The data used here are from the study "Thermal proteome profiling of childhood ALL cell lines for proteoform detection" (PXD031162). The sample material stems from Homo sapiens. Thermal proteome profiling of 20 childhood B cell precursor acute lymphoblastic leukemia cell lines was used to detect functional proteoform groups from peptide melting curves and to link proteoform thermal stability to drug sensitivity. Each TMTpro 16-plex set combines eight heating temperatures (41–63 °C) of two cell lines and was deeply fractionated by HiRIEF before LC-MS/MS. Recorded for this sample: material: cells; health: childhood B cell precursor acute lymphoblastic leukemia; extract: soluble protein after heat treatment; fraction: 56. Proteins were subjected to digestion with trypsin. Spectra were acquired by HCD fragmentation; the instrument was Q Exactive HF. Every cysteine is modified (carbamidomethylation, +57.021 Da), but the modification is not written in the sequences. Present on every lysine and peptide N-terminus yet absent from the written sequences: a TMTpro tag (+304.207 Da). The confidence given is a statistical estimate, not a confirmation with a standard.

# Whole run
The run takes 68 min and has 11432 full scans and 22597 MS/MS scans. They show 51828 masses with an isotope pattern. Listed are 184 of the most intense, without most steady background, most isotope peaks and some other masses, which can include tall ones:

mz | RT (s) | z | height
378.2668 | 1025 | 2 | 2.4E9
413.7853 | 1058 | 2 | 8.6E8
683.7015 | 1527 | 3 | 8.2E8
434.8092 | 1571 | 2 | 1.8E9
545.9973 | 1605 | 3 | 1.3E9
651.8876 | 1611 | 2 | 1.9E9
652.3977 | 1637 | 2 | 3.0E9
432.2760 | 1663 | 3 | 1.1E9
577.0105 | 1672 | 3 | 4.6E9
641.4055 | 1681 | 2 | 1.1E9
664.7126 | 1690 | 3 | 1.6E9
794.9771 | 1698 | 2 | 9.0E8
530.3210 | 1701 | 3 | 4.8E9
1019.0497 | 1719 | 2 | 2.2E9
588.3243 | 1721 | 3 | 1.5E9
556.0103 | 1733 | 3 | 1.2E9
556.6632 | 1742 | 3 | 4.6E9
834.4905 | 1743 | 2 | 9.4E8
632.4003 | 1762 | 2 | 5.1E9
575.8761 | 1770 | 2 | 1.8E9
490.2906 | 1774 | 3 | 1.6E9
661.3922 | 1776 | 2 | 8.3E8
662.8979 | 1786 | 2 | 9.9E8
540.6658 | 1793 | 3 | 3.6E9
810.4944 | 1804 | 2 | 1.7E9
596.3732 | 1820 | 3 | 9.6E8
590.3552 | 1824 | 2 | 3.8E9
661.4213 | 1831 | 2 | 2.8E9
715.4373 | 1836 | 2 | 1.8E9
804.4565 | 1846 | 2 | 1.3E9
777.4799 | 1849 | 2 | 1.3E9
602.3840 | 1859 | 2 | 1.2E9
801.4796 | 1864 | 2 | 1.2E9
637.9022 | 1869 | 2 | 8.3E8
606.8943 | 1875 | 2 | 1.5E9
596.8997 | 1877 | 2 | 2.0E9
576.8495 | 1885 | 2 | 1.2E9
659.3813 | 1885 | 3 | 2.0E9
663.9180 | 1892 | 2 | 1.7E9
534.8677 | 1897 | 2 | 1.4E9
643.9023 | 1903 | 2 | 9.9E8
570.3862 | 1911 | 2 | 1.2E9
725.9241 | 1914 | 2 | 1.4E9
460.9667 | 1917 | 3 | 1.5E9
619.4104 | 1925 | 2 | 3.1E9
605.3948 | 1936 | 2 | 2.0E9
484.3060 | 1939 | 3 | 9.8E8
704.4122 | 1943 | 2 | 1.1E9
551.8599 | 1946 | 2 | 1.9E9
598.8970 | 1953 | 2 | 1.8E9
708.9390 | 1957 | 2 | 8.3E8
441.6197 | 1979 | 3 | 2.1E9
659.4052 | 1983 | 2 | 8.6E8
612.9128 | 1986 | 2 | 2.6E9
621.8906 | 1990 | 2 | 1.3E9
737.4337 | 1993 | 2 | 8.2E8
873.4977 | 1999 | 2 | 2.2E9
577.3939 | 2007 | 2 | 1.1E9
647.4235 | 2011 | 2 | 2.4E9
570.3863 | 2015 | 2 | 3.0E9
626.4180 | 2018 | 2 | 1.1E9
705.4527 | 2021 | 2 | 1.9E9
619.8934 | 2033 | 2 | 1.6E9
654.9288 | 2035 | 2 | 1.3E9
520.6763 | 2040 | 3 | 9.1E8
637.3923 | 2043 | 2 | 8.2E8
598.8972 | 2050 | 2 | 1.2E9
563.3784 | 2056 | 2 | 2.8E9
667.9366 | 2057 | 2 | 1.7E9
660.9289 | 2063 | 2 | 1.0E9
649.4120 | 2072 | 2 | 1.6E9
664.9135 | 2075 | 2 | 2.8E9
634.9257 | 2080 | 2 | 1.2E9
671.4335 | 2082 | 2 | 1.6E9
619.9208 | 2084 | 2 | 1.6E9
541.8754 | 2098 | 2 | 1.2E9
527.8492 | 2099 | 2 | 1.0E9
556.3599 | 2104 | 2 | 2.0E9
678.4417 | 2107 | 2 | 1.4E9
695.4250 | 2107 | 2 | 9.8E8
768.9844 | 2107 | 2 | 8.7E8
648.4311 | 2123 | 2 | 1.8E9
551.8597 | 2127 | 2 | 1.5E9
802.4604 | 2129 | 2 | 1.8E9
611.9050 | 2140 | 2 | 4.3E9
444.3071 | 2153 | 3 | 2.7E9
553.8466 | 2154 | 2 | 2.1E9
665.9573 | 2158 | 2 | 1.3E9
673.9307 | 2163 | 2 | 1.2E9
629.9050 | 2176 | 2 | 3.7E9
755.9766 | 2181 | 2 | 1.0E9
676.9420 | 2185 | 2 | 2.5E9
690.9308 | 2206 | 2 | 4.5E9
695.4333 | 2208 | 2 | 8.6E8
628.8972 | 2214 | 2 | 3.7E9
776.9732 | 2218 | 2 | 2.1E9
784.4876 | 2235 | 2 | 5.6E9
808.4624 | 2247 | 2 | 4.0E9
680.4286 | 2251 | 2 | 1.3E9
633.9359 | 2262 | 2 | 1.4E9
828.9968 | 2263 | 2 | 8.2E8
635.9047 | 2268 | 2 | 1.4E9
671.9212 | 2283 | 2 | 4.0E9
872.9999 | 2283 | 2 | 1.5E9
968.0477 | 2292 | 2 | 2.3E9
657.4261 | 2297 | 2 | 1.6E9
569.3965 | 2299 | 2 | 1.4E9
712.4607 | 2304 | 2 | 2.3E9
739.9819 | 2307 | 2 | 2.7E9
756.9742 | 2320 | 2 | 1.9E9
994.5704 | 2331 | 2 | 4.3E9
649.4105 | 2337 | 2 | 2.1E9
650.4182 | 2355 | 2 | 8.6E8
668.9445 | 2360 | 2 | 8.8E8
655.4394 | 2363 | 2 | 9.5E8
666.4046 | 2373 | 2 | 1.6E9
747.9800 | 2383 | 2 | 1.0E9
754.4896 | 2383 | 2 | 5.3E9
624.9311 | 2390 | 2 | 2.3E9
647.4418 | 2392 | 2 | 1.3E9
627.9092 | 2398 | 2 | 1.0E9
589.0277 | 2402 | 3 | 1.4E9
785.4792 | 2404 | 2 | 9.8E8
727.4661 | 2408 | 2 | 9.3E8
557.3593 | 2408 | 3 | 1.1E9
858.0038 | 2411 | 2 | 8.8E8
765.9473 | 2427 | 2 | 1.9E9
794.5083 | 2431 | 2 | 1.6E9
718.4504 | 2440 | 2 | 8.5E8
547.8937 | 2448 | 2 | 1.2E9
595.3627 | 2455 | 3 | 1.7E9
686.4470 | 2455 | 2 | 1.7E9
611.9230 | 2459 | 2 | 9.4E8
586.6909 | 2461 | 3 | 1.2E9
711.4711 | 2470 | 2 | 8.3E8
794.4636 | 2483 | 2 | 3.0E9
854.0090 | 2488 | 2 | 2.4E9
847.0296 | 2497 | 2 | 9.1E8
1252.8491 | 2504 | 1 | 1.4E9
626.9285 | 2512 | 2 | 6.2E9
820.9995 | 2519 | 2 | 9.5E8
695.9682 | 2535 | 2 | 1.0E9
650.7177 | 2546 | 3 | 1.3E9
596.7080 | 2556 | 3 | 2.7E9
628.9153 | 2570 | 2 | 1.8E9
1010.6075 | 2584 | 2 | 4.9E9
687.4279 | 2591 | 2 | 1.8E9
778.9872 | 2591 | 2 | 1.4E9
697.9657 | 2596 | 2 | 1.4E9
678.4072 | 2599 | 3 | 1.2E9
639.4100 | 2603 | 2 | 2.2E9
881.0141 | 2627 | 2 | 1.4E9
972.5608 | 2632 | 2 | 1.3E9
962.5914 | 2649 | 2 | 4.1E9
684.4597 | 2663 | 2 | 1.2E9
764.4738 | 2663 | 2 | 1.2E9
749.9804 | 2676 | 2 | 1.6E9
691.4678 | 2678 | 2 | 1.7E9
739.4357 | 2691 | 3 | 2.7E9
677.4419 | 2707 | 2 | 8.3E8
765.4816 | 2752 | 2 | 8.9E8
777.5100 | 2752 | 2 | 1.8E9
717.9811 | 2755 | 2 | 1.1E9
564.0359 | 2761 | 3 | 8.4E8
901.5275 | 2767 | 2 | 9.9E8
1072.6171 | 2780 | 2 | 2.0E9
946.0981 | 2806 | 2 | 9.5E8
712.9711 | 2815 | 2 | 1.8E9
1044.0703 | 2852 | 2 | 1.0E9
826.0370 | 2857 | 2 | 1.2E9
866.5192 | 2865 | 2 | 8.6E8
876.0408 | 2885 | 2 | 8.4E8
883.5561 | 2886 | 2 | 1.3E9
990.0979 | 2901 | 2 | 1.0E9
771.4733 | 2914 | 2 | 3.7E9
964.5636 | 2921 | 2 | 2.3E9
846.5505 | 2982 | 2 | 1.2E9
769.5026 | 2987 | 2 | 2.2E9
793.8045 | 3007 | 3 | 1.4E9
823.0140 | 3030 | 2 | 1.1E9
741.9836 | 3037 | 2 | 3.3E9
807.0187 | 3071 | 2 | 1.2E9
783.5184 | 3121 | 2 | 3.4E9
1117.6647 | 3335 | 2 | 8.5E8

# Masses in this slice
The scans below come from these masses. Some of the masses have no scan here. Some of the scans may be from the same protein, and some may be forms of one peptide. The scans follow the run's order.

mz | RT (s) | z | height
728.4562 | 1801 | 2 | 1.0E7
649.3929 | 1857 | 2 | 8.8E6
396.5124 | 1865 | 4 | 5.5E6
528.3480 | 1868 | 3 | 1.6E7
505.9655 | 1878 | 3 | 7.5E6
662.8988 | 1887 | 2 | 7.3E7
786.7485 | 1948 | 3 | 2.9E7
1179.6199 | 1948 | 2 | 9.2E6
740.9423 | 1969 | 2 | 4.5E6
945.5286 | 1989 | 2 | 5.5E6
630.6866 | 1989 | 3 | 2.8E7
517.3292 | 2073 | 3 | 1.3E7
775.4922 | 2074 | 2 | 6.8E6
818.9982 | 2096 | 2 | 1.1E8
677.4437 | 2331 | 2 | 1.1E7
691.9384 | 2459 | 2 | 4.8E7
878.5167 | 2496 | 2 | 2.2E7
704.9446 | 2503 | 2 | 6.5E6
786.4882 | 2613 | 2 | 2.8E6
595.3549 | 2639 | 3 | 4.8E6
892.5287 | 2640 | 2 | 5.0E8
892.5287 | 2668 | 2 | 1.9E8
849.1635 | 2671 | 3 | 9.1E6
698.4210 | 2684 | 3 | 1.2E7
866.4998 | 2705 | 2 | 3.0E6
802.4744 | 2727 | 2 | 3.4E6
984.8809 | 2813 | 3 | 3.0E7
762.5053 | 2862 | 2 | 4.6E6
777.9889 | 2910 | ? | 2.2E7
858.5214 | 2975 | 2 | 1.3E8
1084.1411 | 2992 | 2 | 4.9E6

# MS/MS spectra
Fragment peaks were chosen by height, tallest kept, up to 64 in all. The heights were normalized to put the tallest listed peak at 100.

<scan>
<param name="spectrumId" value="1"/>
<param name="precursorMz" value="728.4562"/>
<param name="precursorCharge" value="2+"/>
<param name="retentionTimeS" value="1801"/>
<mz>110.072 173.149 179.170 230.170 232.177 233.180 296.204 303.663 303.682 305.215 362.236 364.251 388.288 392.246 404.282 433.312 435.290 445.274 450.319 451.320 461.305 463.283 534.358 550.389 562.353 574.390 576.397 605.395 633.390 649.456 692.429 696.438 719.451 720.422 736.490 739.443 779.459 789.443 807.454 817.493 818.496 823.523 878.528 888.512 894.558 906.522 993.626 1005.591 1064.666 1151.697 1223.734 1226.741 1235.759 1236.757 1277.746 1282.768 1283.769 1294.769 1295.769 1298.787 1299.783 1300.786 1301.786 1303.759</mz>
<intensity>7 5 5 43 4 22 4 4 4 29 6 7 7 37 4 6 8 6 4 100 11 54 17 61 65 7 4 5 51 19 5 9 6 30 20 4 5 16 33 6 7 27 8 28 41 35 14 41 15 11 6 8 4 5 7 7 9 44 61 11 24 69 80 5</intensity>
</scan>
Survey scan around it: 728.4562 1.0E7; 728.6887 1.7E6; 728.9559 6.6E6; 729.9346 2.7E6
Sequence: SAVASSVVK (99%)
Annotation: 451.320 [y1], 550.389 [y2], 649.456 [y3], 736.490 [y4], 823.523 [y5], 894.558 [y6], 993.626 [y7], 1064.666 [y8], 392.246 [b1], 463.283 [b2], 562.353 [b3], 633.390 [b4], 720.422 [b5], 807.454 [b6], 906.522 [b7], 1005.591 [b8], 433.312 [y1-H2O], 445.274 [b2-H2O], 789.443 [b6-H2O], 888.512 [b7-H2O], 364.251 [a1], 435.290 [a2], 534.358 [a3], 605.395 [a4], 692.429 [a5], 779.459 [a6], 878.528 [a7], 719.451 [precursor-H2O^2], 305.215 [whole tag]

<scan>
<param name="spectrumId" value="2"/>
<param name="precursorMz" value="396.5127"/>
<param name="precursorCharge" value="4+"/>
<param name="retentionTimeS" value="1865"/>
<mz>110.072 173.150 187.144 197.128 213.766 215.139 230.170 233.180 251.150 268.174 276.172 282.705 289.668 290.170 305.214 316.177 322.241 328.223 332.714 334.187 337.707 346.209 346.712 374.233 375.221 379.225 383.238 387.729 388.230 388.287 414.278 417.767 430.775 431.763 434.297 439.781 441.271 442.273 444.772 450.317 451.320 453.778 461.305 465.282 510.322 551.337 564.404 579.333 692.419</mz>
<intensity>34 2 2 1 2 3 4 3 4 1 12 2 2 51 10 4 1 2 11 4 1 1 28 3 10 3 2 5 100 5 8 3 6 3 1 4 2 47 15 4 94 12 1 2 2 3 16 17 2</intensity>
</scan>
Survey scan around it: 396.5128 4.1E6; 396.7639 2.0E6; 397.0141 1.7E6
Sequence: HHLTLLLK (99%)
Annotation: 451.320 [y1], 564.404 [y2], 282.705 [y2^2], 442.273 [b1], 579.333 [b2], 290.170 [b2^2], 692.419 [b3], 346.712 [b3^2], 453.778 [b5^2], 510.322 [b6^2], 434.297 [y1-NH3], 337.707 [b3-H2O^2], 388.230 [b4-H2O^2], 444.772 [b5-H2O^2], 414.278 [a1], 551.337 [a2], 187.144 [internal LT-CO], 197.128 [internal LT-H2O], 215.139 [internal LT], 251.150 [internal HL], 328.223 [internal LTL], 465.282 [internal HLTL], 110.072 [immonium H], 305.214 [whole tag]

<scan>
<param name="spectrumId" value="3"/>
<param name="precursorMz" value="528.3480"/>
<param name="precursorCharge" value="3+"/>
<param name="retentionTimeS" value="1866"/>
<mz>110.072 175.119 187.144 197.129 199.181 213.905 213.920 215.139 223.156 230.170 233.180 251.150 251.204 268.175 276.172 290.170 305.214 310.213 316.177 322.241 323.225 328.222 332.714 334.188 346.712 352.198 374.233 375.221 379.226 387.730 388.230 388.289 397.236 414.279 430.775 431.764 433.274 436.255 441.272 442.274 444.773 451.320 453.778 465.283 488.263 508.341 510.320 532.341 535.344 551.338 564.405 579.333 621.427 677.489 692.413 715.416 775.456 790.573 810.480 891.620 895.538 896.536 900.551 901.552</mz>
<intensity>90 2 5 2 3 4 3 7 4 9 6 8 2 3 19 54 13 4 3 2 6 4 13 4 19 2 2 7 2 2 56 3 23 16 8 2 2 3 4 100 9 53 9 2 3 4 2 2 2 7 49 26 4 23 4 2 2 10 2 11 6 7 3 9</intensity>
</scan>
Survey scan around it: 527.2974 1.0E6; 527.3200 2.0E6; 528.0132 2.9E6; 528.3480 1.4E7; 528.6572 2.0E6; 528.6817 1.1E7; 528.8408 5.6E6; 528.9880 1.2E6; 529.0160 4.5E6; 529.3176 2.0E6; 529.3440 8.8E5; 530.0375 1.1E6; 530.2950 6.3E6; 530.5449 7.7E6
Same neutral mass as scan 2, in a different charge state and at about the same time. Shared peaks include scan 2's b2, b2^2, b3, b3^2, b5^2, b6^2, y1 and y2.
Sequence: HHLTLLLK (99%)
Annotation: 451.320 [y1], 564.405 [y2], 677.489 [y3], 790.573 [y4], 891.620 [y5], 442.274 [b1], 579.333 [b2], 290.170 [b2^2], 692.413 [b3], 346.712 [b3^2], 397.236 [b4^2], 453.778 [b5^2], 510.320 [b6^2], 775.456 [b4-H2O], 388.230 [b4-H2O^2], 444.773 [b5-H2O^2], 414.279 [a1], 551.338 [a2], 187.144 [internal LT-CO], 197.129 [internal LT-H2O], 215.139 [internal LT], 223.156 [internal HL-CO], 251.150 [internal HL], 310.213 [internal LTL-H2O], 328.222 [internal LTL], 334.188 [internal HLT-H2O], 352.198 [internal HLT], 465.283 [internal HLTL], 110.072 [immonium H], 305.214 [whole tag]

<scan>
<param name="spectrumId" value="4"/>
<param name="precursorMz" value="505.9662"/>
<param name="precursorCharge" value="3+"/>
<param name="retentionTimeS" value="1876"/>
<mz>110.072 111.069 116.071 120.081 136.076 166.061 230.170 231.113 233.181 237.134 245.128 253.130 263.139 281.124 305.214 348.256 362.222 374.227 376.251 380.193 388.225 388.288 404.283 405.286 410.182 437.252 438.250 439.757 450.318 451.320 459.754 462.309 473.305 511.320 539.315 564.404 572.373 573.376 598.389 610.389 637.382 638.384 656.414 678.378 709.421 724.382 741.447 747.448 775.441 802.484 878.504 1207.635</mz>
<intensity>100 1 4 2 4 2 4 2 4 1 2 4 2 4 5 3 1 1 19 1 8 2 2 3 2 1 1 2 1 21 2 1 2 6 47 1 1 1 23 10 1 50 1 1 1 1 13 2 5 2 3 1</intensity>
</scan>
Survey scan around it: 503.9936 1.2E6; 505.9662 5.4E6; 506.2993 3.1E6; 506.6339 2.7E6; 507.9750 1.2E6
Sequence: AYVHE(me)FK (90%)
Annotation: 451.320 [y1], 598.389 [y2], 741.447 [y3], 878.504 [y4], 439.757 [y4^2], 376.251 [b1], 539.315 [b2], 638.384 [b3], 775.441 [b4], 388.225 [b4^2], 459.754 [b5^2], 362.222 [y3-H2O^2], 348.256 [a1], 511.320 [a2], 610.389 [a3], 747.448 [a4], 237.134 [internal VH], 253.130 [internal HE(me)-CO], 263.139 [internal YV], 281.124 [internal HE(me)], 380.193 [internal VHE(me)], 110.072 [immonium H], 120.081 [immonium F], 136.076 [immonium Y], 305.214 [whole tag]

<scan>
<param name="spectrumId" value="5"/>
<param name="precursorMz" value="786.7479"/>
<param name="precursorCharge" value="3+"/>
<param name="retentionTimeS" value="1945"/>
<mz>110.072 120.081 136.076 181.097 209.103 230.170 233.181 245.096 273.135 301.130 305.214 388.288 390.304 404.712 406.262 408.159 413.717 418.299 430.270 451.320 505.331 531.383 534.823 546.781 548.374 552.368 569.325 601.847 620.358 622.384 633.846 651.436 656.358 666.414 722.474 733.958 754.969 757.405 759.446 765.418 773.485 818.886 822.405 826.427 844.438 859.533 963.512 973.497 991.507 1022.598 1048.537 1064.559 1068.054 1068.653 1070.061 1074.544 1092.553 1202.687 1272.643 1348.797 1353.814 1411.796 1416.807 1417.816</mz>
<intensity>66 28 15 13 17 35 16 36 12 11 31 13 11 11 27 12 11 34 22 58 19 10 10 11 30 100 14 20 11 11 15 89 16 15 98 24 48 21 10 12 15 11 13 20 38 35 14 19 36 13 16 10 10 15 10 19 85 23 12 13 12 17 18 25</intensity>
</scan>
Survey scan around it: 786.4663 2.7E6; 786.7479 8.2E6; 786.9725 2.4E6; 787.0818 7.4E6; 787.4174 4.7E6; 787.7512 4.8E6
Sequence: TYSTSFTPM(ox)YHAVTK (99%)
Annotation: 451.320 [y1], 552.368 [y2], 651.436 [y3], 722.474 [y4], 859.533 [y5], 430.270 [y5^2], 1022.598 [y6], 633.846 [y8^2], 406.262 [b1], 569.325 [b2], 656.358 [b3], 757.405 [b4], 844.438 [b5], 991.507 [b6], 1092.553 [b7], 818.886 [b11^2], 1202.687 [y8-CH4SO], 601.847 [y8-CH4SO^2], 826.427 [b5-H2O], 973.497 [b6-H2O], 1074.544 [b7-H2O], 1272.643 [b9-CH4SO], 963.512 [a6], 1064.559 [a7], 765.418 [precursor-CH4SO^3], 209.103 [internal HA], 245.096 [internal PM(ox)], 273.135 [internal YH-CO], 301.130 [internal YH], 408.159 [internal PM(ox)Y], 110.072 [immonium H], 120.081 [immonium F], 136.076 [immonium Y], 305.214 [whole tag]

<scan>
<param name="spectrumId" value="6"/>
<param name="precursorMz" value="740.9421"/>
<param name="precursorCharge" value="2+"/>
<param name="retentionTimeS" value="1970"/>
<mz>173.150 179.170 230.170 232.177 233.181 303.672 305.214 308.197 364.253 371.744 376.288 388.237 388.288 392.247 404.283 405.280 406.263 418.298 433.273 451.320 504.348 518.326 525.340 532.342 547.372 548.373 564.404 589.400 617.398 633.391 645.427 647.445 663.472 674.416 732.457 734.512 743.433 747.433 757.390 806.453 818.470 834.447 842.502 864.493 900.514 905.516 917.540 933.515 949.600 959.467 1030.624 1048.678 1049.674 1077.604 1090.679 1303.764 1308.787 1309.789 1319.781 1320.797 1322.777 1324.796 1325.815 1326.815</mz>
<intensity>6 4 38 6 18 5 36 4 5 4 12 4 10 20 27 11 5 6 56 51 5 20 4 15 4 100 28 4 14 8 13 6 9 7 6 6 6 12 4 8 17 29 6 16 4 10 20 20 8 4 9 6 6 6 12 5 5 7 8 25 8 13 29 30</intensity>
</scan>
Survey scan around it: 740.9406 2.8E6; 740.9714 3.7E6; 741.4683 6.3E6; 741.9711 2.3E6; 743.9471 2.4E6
Sequence: VNVGCVPK (99%)
Annotation: 451.320 [y1], 548.373 [y2], 647.445 [y3], 864.493 [y5], 1077.604 [y7], 404.283 [b1], 518.326 [b2], 617.398 [b3], 674.416 [b4], 834.447 [b5], 933.515 [b6], 376.288 [a1], 589.400 [a3], 806.453 [a5], 905.516 [a6], 305.214 [whole tag]

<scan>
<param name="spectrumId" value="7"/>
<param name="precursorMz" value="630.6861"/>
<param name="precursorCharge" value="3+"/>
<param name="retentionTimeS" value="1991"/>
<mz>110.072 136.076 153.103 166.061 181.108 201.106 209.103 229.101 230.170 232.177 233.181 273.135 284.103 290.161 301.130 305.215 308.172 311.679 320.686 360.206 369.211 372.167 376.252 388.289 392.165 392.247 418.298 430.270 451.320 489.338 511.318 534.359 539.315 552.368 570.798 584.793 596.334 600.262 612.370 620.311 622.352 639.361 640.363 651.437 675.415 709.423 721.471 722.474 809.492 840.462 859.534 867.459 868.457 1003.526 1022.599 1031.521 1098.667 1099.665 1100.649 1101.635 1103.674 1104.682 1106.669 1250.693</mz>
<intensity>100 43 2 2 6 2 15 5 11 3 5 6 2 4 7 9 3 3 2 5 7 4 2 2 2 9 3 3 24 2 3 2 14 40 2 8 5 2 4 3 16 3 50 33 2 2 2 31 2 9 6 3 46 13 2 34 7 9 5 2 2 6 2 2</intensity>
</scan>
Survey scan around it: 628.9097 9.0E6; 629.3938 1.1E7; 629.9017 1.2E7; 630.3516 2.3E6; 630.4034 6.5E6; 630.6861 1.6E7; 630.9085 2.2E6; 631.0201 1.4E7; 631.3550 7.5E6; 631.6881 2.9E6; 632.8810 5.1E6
Compared with scan 5, the neutral mass is about 468.19 Da lighter. Recurring here: scan 5's y1, y2, y3, y4, y5, y5^2 and y6. Shifted by that mass, divided by the ion's charge: that scan's b11^2 to 584.793 (b7^2 here).
Sequence: SFTPMYHAVTK (99%)
Annotation: 451.320 [y1], 552.368 [y2], 651.437 [y3], 722.474 [y4], 859.534 [y5], 430.270 [y5^2], 1022.599 [y6], 1250.693 [y8], 392.247 [b1], 539.315 [b2], 640.363 [b3], 868.457 [b5], 1031.521 [b6], 584.793 [b7^2], 620.311 [b8^2], 534.359 [y2-H2O], 622.352 [b3-H2O], 511.318 [a2], 612.370 [a3], 840.462 [a5], 1003.526 [a6], 181.108 [internal HA-CO], 201.106 [internal PM-CO], 209.103 [internal HA], 229.101 [internal PM], 273.135 [internal YH-CO], 301.130 [internal YH], 308.172 [internal HAV], 372.167 [internal YHA], 392.165 [internal PMY], 600.262 [internal PMYHA], 110.072 [immonium H], 136.076 [immonium Y], 305.215 [whole tag]

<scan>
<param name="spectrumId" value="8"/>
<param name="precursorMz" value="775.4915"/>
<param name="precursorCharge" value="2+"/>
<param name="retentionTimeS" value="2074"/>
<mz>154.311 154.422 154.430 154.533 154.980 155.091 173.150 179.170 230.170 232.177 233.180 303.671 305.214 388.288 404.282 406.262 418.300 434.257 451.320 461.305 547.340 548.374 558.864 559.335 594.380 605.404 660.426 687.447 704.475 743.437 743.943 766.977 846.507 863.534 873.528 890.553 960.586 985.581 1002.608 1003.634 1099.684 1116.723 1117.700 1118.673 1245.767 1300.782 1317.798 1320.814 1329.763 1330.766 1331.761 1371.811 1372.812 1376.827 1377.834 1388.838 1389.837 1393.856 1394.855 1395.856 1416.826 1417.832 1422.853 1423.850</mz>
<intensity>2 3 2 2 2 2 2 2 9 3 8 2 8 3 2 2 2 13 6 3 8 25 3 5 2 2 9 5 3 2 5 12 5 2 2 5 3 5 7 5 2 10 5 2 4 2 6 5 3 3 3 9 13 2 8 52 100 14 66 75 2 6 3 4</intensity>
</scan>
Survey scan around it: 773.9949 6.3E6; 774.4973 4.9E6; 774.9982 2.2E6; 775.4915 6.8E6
Sequence: EILWRPK (99%)
Annotation: 451.320 [y1], 548.374 [y2], 704.475 [y3], 890.553 [y4], 1003.634 [y5], 1116.723 [y6], 558.864 [y6^2], 434.257 [b1], 547.340 [b2], 660.426 [b3], 846.507 [b4], 1002.608 [b5], 687.447 [y3-NH3], 873.528 [y4-NH3], 985.581 [b5-NH3], 406.262 [a1], 766.977 [precursor-NH3^2], 305.214 [whole tag]

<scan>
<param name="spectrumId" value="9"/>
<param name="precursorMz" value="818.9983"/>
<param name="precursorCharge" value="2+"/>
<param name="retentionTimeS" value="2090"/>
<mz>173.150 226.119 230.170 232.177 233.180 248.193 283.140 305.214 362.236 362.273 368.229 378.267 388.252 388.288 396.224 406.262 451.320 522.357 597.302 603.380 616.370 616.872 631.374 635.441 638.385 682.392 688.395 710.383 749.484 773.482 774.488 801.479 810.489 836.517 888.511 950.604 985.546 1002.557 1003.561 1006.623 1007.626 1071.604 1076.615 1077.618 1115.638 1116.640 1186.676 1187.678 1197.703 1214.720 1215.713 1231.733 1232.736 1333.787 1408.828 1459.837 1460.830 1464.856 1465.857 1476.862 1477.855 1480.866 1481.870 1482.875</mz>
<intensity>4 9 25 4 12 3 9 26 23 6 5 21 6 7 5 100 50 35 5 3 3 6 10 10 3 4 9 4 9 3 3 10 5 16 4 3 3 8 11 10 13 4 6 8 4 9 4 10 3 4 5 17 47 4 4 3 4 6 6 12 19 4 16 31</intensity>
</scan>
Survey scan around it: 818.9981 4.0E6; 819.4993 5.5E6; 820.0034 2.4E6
Sequence: TPQGLSNLAK (99%)
Annotation: 451.320 [y1], 522.357 [y2], 635.441 [y3], 749.484 [y4], 836.517 [y5], 1006.623 [y7], 1231.733 [y9], 616.370 [y9^2], 406.262 [b1], 631.374 [b3], 688.395 [b4], 801.479 [b5], 888.511 [b6], 1002.557 [b7], 1115.638 [b8], 1186.676 [b9], 378.267 [a1], 603.380 [a3], 773.482 [a5], 810.489 [precursor-NH3^2], 226.119 [internal PQ], 283.140 [internal PQG], 396.224 [internal PQGL], 597.302 [internal PQGLSN], 305.214 [whole tag], 774.488 [a5+i]

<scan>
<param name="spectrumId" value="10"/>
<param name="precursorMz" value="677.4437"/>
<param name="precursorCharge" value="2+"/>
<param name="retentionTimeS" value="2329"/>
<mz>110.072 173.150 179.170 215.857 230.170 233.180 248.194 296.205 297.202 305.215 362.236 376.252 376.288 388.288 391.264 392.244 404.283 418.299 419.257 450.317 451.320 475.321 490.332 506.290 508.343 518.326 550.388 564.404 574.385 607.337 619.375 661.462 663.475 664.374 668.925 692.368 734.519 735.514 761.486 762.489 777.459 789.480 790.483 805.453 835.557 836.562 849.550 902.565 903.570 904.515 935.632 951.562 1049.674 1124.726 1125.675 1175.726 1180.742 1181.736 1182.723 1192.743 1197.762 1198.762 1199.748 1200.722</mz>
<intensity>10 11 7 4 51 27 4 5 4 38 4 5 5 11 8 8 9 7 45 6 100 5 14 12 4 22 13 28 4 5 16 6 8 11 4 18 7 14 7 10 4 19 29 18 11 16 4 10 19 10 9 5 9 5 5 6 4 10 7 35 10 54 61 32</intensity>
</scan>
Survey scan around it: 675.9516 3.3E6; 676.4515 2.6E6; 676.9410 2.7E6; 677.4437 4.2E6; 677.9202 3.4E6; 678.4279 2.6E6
Sequence: NVTGLLK isolated at M+1 (95%)
Annotation: 451.320 [y1], 564.404 [y2], 835.557 [y5], 419.257 [b1], 518.326 [b2], 619.375 [b3], 789.480 [b5], 902.565 [b6], 391.264 [a1], 490.332 [a2], 761.486 [a5], 305.215 [whole tag], 762.489 [a5+i], 790.483 [b5+i], 836.562 [y5+i], 903.570 [b6+i]

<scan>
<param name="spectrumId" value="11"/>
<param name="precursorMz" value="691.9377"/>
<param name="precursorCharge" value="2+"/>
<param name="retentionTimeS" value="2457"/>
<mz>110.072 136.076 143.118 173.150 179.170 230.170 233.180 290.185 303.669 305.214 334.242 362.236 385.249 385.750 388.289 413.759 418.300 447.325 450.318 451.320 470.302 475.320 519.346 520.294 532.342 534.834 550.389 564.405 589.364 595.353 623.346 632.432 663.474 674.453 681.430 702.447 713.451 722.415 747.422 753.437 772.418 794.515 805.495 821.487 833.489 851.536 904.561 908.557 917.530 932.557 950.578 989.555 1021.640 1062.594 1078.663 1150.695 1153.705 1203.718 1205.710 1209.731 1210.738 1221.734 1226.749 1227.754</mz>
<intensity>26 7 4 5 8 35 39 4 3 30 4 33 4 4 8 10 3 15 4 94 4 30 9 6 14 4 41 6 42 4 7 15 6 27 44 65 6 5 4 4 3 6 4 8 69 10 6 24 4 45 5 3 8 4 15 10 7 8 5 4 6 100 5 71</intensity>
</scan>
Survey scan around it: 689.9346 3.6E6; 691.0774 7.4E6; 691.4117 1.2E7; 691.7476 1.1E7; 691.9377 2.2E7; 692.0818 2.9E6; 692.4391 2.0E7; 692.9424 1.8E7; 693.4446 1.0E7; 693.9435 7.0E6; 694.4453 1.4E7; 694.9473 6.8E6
Sequence: GLGGIMVK (99%)
Annotation: 451.320 [y1], 550.389 [y2], 681.430 [y3], 794.515 [y4], 851.536 [y5], 908.557 [y6], 1021.640 [y7], 362.236 [b1], 475.320 [b2], 532.342 [b3], 589.364 [b4], 702.447 [b5], 833.489 [b6], 932.557 [b7], 334.242 [a1], 447.325 [a2], 674.453 [a5], 805.495 [a6], 904.561 [a7], 305.214 [whole tag]

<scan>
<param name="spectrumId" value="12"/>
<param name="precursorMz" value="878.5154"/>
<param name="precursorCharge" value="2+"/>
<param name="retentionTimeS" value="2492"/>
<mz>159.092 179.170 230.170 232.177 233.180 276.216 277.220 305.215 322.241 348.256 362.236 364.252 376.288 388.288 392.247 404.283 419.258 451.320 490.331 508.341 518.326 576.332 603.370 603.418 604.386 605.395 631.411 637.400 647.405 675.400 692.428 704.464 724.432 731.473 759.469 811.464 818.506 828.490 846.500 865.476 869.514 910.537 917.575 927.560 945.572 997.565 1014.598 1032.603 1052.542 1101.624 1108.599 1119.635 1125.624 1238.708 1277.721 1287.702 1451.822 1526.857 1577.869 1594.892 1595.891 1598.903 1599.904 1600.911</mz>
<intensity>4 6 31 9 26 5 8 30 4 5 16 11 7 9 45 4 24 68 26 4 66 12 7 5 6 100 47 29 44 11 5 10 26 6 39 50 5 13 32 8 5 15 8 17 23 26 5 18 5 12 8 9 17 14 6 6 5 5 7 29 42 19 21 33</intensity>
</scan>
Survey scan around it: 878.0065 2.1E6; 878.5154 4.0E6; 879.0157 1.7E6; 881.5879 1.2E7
Sequence: GGVIQSVSSWK (99%)
Annotation: 451.320 [y1], 637.400 [y2], 724.432 [y3], 811.464 [y4], 910.537 [y5], 997.565 [y6], 1125.624 [y7], 1238.708 [y8], 362.236 [b1], 419.258 [b2], 518.326 [b3], 631.411 [b4], 759.469 [b5], 846.500 [b6], 945.572 [b7], 1032.603 [b8], 1119.635 [b9], 1108.599 [y7-NH3], 828.490 [b6-H2O], 927.560 [b7-H2O], 1014.598 [b8-H2O], 1101.624 [b9-H2O], 1287.702 [b10-H2O], 490.331 [a3], 603.418 [a4], 731.473 [a5], 818.506 [a6], 917.575 [a7], 869.514 [precursor-H2O^2], 159.092 [immonium W], 305.215 [whole tag]

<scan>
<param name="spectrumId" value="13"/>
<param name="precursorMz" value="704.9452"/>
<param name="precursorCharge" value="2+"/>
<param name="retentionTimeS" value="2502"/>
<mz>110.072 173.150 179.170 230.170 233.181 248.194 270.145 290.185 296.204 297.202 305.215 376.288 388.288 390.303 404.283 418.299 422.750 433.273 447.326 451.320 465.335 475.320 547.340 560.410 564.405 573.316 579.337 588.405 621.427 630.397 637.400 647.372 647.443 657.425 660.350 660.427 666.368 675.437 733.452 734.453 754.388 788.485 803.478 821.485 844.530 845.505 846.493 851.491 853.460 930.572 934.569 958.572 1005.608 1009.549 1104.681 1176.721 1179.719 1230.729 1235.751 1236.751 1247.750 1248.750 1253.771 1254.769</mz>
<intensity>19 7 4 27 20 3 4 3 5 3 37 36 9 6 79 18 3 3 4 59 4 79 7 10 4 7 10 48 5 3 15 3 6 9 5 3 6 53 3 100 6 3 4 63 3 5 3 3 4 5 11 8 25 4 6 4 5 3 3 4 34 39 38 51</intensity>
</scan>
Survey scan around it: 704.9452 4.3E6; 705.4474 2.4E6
Sequence: VAISPWK (99%)
Annotation: 451.320 [y1], 637.400 [y2], 734.453 [y3], 821.485 [y4], 934.569 [y5], 1005.608 [y6], 404.283 [b1], 475.320 [b2], 588.405 [b3], 675.437 [b4], 958.572 [b6], 803.478 [y4-H2O], 657.425 [b4-H2O], 376.288 [a1], 447.326 [a2], 560.410 [a3], 647.443 [a4], 930.572 [a6], 305.215 [whole tag]

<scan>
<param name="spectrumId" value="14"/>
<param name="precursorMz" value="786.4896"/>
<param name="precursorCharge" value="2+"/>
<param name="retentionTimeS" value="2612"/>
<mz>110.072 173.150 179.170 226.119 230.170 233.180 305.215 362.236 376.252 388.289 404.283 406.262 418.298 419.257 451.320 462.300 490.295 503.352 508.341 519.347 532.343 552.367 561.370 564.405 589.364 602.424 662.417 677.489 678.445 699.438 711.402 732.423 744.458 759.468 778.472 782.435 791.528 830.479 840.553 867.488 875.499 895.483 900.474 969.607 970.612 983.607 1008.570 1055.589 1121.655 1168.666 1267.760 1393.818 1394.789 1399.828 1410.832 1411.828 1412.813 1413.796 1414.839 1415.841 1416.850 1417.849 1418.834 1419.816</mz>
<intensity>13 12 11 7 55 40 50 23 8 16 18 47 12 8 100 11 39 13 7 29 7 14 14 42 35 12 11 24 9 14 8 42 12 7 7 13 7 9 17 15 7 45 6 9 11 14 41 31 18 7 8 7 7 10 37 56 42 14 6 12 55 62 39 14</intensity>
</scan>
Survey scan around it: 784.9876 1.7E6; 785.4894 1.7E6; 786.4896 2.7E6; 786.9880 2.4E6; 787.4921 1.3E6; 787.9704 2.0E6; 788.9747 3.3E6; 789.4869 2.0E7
Sequence: GQVE(me)YLLK (90%)
Annotation: 451.320 [y1], 564.405 [y2], 677.489 [y3], 840.553 [y4], 983.607 [y5], 362.236 [b1], 490.295 [b2], 589.364 [b3], 732.423 [b4], 895.483 [b5], 1008.570 [b6], 1121.655 [b7], 462.300 [a2], 561.370 [a3], 867.488 [a5], 305.215 [whole tag]

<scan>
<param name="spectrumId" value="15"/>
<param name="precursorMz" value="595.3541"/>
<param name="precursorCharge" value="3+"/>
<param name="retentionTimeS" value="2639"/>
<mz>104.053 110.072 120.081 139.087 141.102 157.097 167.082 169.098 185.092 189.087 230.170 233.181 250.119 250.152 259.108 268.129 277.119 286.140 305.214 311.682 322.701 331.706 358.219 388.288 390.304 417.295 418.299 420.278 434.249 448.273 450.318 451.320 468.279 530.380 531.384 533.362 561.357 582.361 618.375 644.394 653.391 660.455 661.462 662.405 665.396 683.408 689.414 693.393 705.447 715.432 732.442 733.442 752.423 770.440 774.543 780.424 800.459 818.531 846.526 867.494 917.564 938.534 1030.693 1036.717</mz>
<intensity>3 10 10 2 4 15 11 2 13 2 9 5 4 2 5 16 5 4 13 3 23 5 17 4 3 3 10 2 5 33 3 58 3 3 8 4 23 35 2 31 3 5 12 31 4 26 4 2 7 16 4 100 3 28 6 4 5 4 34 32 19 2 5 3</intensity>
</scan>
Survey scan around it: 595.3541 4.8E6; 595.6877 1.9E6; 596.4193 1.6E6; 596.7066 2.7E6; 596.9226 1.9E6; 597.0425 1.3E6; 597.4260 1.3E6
Sequence: E(me)ITALAPSTMK (90%)
Annotation: 451.320 [y1], 582.361 [y2], 683.408 [y3], 770.440 [y4], 867.494 [y5], 434.249 [y5^2], 938.534 [y6], 448.273 [b1], 561.357 [b2], 662.405 [b3], 733.442 [b4], 846.526 [b5], 917.564 [b6], 665.396 [y3-H2O], 752.423 [y4-H2O], 644.394 [b3-H2O], 715.432 [b4-H2O], 420.278 [a1], 533.362 [a2], 705.447 [a4], 818.531 [a5], 141.102 [internal AP-CO], 157.097 [internal PS-CO], 167.082 [internal PS-H2O], 169.098 [internal AP], 185.092 [internal PS], 189.087 [internal ST], 268.129 [internal PST-H2O], 286.140 [internal PST], 104.053 [immonium M], 305.214 [whole tag]

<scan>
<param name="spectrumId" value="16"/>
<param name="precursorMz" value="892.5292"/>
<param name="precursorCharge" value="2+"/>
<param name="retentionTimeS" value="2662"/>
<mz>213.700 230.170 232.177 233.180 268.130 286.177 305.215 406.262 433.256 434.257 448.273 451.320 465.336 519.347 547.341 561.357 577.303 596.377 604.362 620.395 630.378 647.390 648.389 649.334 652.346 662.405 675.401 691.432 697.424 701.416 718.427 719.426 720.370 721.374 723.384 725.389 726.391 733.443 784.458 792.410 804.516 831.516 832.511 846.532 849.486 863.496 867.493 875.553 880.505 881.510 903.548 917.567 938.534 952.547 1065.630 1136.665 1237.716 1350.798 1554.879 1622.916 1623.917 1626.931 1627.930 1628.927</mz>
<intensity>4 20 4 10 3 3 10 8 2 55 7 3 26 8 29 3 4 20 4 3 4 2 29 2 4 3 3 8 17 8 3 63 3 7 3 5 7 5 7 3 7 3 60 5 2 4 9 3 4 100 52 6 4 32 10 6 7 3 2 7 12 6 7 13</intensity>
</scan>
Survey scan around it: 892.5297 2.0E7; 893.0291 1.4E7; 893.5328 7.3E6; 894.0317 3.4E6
The same neutral mass and time as scan 15, whose b2, b3, b4, b5, b6, y5, y5^2 and y6 recur. So it is probably the same peptide, although on its own this scan gives no match.
Sequence: not identified

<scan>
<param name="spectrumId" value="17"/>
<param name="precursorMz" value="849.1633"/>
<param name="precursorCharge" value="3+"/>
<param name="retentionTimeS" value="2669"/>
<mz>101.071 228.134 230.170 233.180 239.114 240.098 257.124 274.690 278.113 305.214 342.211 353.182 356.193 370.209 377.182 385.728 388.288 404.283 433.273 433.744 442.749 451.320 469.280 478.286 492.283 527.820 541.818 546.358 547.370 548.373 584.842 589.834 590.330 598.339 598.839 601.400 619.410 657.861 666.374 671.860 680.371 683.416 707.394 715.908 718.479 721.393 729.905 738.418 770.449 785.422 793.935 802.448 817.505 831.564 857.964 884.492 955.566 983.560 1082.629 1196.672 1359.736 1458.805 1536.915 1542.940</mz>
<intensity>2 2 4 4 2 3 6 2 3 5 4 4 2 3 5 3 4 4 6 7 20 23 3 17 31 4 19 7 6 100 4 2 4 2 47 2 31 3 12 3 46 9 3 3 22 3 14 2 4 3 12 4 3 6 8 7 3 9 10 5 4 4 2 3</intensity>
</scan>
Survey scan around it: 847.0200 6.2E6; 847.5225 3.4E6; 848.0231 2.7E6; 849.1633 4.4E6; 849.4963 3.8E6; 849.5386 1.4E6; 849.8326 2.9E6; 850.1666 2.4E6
Sequence: QLHSNVVNYVQQIVAPK (99%)
Annotation: 451.320 [y1], 548.373 [y2], 274.690 [y2^2], 619.410 [y3], 718.479 [y4], 831.564 [y5], 433.273 [b1], 546.358 [b2], 683.416 [b3], 342.211 [b3^2], 770.449 [b4], 385.728 [b4^2], 884.492 [b5], 442.749 [b5^2], 983.560 [b6], 492.283 [b6^2], 1082.629 [b7], 541.818 [b7^2], 1196.672 [b8], 598.839 [b8^2], 1359.736 [b9], 680.371 [b9^2], 1458.805 [b10], 729.905 [b10^2], 793.935 [b11^2], 857.964 [b12^2], 601.400 [y3-H2O], 433.744 [b5-H2O^2], 589.834 [b8-H2O^2], 590.330 [b8-NH3^2], 671.860 [b9-NH3^2], 721.393 [b10-NH3^2], 785.422 [b11-NH3^2], 955.566 [a6], 228.134 [internal VQ], 257.124 [internal QQ], 278.113 [internal NY], 356.193 [internal VQQ], 370.209 [internal QQI], 377.182 [internal VNY], 469.280 [internal VQQI], 101.071 [immonium Q], 305.214 [whole tag]

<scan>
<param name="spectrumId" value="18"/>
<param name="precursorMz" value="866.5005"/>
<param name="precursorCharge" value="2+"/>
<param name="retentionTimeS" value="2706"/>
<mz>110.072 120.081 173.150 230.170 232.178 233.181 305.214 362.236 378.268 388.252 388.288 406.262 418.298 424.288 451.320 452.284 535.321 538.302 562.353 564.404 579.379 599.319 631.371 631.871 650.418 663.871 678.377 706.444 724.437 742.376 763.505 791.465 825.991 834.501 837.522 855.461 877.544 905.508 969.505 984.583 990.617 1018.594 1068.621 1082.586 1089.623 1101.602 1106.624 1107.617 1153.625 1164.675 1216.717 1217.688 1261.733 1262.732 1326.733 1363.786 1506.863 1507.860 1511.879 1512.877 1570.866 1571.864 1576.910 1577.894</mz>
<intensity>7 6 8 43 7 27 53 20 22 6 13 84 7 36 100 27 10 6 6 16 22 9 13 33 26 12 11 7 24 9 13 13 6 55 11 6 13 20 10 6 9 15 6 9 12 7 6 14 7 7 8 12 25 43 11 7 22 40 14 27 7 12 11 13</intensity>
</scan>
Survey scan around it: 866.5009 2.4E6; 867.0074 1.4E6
Sequence: FM(ox)E(me)LNLAQK (90%)
Annotation: 451.320 [y1], 579.379 [y2], 650.418 [y3], 763.505 [y4], 877.544 [y5], 452.284 [b1], 599.319 [b2], 742.376 [b3], 855.461 [b4], 969.505 [b5], 1082.586 [b6], 1153.625 [b7], 562.353 [y2-NH3], 1216.717 [y8-CH4SO], 535.321 [b2-CH4SO], 678.377 [b3-CH4SO], 791.465 [b4-CH4SO], 905.508 [b5-CH4SO], 1018.594 [b6-CH4SO], 1089.623 [b7-CH4SO], 1217.688 [b8-CH4SO], 424.288 [a1], 834.501 [precursor-CH4SO^2], 120.081 [immonium F], 305.214 [whole tag]

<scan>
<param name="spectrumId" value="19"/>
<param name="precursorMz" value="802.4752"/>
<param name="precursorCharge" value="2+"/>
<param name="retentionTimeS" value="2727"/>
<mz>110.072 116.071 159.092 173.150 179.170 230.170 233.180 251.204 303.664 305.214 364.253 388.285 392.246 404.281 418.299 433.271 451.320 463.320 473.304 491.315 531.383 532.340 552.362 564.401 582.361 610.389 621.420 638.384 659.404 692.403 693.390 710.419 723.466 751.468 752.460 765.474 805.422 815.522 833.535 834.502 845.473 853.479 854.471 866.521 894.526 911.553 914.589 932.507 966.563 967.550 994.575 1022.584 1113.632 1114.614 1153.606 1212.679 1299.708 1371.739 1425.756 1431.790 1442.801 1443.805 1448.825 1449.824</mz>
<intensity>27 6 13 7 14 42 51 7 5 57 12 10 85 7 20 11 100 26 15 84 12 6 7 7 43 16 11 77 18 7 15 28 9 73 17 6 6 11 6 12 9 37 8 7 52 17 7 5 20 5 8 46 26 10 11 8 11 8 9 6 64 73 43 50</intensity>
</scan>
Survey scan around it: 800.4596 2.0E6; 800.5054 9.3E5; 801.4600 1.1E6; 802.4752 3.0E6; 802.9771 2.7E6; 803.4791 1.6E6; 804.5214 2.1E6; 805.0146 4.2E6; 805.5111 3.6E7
Sequence: SVFLE(me)QMK (90%)
Annotation: 451.320 [y1], 582.361 [y2], 710.419 [y3], 853.479 [y4], 966.563 [y5], 1113.632 [y6], 392.246 [b1], 491.315 [b2], 638.384 [b3], 751.468 [b4], 894.526 [b5], 1022.584 [b6], 693.390 [y3-NH3], 473.304 [b2-H2O], 364.253 [a1], 463.320 [a2], 610.389 [a3], 305.214 [whole tag]

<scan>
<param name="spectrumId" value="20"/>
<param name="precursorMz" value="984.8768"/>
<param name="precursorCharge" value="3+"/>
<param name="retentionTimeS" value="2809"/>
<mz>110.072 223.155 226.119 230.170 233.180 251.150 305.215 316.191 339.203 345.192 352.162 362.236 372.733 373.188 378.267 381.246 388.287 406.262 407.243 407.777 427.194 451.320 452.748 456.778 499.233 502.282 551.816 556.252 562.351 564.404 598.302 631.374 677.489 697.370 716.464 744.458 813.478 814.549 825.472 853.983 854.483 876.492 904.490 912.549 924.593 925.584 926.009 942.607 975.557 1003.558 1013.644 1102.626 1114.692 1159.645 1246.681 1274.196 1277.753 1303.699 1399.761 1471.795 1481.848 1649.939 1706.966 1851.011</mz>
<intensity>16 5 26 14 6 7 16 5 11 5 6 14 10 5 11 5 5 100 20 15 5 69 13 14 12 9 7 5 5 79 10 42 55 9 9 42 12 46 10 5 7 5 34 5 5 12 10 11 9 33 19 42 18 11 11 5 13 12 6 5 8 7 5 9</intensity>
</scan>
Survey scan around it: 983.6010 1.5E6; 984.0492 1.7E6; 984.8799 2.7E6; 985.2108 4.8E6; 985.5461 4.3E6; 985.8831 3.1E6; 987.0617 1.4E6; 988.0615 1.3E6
Sequence: TPQICVVGSGPAGFYTAQHLLK (99%)
Annotation: 451.320 [y1], 564.404 [y2], 677.489 [y3], 814.549 [y4], 407.777 [y4^2], 942.607 [y5], 1013.644 [y6], 1114.692 [y7], 1277.753 [y8], 1481.848 [y10], 1649.939 [y12], 825.472 [y12^2], 1706.966 [y13], 853.983 [y13^2], 1851.011 [y15], 926.009 [y15^2], 1274.196 [y21^2], 406.262 [b1], 631.374 [b3], 744.458 [b4], 904.490 [b5], 1003.558 [b6], 1102.626 [b7], 1159.645 [b8], 1246.681 [b9], 1303.699 [b10], 1471.795 [b12], 925.584 [y5-NH3], 378.267 [a1], 716.464 [a4], 876.492 [a5], 975.557 [a6], 223.155 [internal HL-CO], 226.119 [internal PQ], 251.150 [internal HL], 339.203 [internal PQI], 373.188 [internal ICV], 499.233 [internal PQIC], 598.302 [internal PQICV], 697.370 [internal PQICVV], 110.072 [immonium H], 305.215 [whole tag], 854.483 [y13^2+i]

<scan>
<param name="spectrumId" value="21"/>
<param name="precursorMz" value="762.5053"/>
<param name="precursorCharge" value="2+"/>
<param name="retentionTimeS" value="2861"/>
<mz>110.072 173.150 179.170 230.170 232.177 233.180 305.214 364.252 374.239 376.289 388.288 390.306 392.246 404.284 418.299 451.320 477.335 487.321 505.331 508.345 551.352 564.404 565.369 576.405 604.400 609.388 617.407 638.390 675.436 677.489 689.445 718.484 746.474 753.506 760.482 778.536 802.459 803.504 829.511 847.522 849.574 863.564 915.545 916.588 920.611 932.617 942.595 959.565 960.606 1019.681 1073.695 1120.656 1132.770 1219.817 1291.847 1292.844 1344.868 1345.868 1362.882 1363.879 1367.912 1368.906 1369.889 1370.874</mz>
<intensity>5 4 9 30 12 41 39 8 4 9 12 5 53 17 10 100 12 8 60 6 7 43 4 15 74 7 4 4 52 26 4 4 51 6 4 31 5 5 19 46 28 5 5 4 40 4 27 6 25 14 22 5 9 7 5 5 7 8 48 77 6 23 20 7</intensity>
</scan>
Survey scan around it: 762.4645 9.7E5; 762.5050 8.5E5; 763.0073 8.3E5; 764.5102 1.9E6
Sequence: SLVAATLLK (99%)
Annotation: 451.320 [y1], 564.404 [y2], 677.489 [y3], 778.536 [y4], 849.574 [y5], 920.611 [y6], 1019.681 [y7], 1132.770 [y8], 392.246 [b1], 505.331 [b2], 604.400 [b3], 675.436 [b4], 746.474 [b5], 847.522 [b6], 960.606 [b7], 1073.695 [b8], 487.321 [b2-H2O], 829.511 [b6-H2O], 942.595 [b7-H2O], 364.252 [a1], 477.335 [a2], 576.405 [a3], 718.484 [a5], 932.617 [a7], 753.506 [precursor-H2O^2], 305.214 [whole tag]

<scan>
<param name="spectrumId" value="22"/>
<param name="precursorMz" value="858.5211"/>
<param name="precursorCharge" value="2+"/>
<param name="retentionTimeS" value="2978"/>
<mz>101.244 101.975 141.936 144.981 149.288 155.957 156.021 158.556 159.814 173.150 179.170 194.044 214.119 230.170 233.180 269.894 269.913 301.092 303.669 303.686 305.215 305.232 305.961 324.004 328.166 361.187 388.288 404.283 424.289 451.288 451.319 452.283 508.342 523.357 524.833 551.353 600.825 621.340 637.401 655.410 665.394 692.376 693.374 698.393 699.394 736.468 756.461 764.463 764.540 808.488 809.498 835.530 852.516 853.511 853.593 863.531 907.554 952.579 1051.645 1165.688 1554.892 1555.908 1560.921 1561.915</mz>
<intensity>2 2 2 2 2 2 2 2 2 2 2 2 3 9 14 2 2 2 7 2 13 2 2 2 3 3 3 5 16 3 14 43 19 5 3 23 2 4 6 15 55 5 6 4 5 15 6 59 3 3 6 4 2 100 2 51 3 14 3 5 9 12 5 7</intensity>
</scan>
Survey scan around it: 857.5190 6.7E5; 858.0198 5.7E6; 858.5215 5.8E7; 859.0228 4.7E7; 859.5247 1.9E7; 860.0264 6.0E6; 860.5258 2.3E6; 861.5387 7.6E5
Sequence: FVNVVPTFGK (99%)
Annotation: 451.319 [y1], 508.342 [y2], 655.410 [y3], 756.461 [y4], 853.511 [y5], 952.579 [y6], 1051.645 [y7], 1165.688 [y8], 452.283 [b1], 551.353 [b2], 665.394 [b3], 764.463 [b4], 863.531 [b5], 424.289 [a1], 523.357 [a2], 637.401 [a3], 736.468 [a4], 214.119 [internal VN], 305.215 [whole tag]

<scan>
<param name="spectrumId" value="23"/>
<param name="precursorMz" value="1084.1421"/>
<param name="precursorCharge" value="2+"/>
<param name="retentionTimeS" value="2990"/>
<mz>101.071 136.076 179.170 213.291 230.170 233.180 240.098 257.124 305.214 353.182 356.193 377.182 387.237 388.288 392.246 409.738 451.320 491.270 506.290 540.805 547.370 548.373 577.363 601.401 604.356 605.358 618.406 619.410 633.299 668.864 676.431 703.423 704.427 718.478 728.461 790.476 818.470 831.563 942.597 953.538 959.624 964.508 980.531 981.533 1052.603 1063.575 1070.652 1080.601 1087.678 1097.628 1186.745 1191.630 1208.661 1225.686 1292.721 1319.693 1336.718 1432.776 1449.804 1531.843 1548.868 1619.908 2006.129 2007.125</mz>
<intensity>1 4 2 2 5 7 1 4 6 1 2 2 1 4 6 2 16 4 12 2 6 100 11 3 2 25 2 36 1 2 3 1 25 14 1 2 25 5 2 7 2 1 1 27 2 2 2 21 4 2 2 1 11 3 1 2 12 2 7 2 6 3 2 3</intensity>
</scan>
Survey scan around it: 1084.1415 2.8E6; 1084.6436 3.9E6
Against scan 17, the neutral mass is about 378.20 Da lighter. The peaks in common include scan 17's y1, y2, y3, y4 and y5. Shifted by that mass: that scan's b4 to 392.246 (b1 here), b5 to 506.290 (b2 here), b6 to 605.358 (b3 here), b7 to 704.427 (b4 here), b8 to 818.470 (b5 here).
Sequence: SNVVNYVQQIVAPK (99%)
Annotation: 451.320 [y1], 548.373 [y2], 619.410 [y3], 718.478 [y4], 831.563 [y5], 959.624 [y6], 1087.678 [y7], 1186.745 [y8], 392.246 [b1], 506.290 [b2], 605.358 [b3], 704.427 [b4], 818.470 [b5], 981.533 [b6], 1080.601 [b7], 1208.661 [b8], 1336.718 [b9], 1449.804 [b10], 1548.868 [b11], 1619.908 [b12], 601.401 [y3-H2O], 942.597 [y6-NH3], 1070.652 [y7-NH3], 964.508 [b6-NH3], 1063.575 [b7-NH3], 1191.630 [b8-NH3], 1319.693 [b9-NH3], 1432.776 [b10-NH3], 1531.843 [b11-NH3], 577.363 [a3], 676.431 [a4], 790.476 [a5], 953.538 [a6], 1052.603 [a7], 257.124 [internal QQ], 356.193 [internal VQQ], 377.182 [internal VNY], 101.071 [immonium Q], 136.076 [immonium Y], 305.214 [whole tag]

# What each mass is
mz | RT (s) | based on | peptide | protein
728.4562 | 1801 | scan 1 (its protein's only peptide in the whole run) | SAVASSVVK | HDAC7 (rests on one peptide)
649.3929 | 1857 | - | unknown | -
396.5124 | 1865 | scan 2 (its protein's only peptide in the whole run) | HHLTLLLK | NRBP1 (rests on one peptide)
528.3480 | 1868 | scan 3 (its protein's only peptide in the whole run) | HHLTLLLK | NRBP1 (rests on one peptide)
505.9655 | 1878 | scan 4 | AYVHE(me)FK | RNPEP
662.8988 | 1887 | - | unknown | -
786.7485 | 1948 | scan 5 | TYSTSFTPM(ox)YHAVTK | GSR
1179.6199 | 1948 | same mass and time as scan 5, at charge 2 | TYSTSFTPM(ox)YHAVTK | GSR
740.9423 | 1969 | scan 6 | VNVGCVPK | GSR
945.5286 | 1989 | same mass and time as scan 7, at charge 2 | SFTPMYHAVTK | GSR
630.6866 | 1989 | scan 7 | SFTPMYHAVTK | GSR
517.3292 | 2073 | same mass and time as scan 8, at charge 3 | EILWRPK | ASNS
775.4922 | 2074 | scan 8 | EILWRPK | ASNS
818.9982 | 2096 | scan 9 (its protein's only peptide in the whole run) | TPQGLSNLAK | TP53RK (rests on one peptide)
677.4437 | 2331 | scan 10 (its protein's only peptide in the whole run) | NVTGLLK isolated at M+1 | DOCK10 (rests on one peptide)
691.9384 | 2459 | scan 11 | GLGGIMVK | MTA2
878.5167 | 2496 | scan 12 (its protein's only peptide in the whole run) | GGVIQSVSSWK | ARK2N (rests on one peptide)
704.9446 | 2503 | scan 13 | VAISPWK | RNPEP
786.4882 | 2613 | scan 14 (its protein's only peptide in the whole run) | GQVE(me)YLLK | CBX5 (rests on one peptide)
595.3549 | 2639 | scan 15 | E(me)ITALAPSTMK | ACTG1 (or a close relative)
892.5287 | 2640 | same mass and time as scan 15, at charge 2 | E(me)ITALAPSTMK | ACTG1 (or a close relative)
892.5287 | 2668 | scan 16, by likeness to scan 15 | E(me)ITALAPSTMK | ACTG1 (or a close relative)
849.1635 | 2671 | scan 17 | QLHSNVVNYVQQIVAPK | RNPEP
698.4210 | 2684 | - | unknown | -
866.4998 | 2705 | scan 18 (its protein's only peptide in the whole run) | FM(ox)E(me)LNLAQK | VBP1 (rests on one peptide)
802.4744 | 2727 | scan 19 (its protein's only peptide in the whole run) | SVFLE(me)QMK | BZW1 (rests on one peptide)
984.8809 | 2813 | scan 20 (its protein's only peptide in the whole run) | TPQICVVGSGPAGFYTAQHLLK | FDXR (rests on one peptide)
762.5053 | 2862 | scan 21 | SLVAATLLK | ASNS
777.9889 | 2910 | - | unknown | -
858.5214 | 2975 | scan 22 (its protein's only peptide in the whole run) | FVNVVPTFGK | FAU (rests on one peptide)
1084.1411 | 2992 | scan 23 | SNVVNYVQQIVAPK | RNPEP

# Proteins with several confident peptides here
- Scans 4, 13, 17 and 23: 4 peptides of Aminopeptidase B (RNPEP, Q9H4A4). These scans cover residues 440-446, 525-531 and 632-648 of its 650 residues.
- Scans 5, 6 and 7: 3 peptides of Glutathione reductase, mitochondrial (GSR, P00390). These scans cover residues 103-110 and 442-456 of its 522 residues.
- Scans 8 and 21: 2 peptides of Asparagine synthetase [glutamine-hydrolyzing] (ASNS, P08243). These scans cover residues 264-272 and 461-467 of its 561 residues.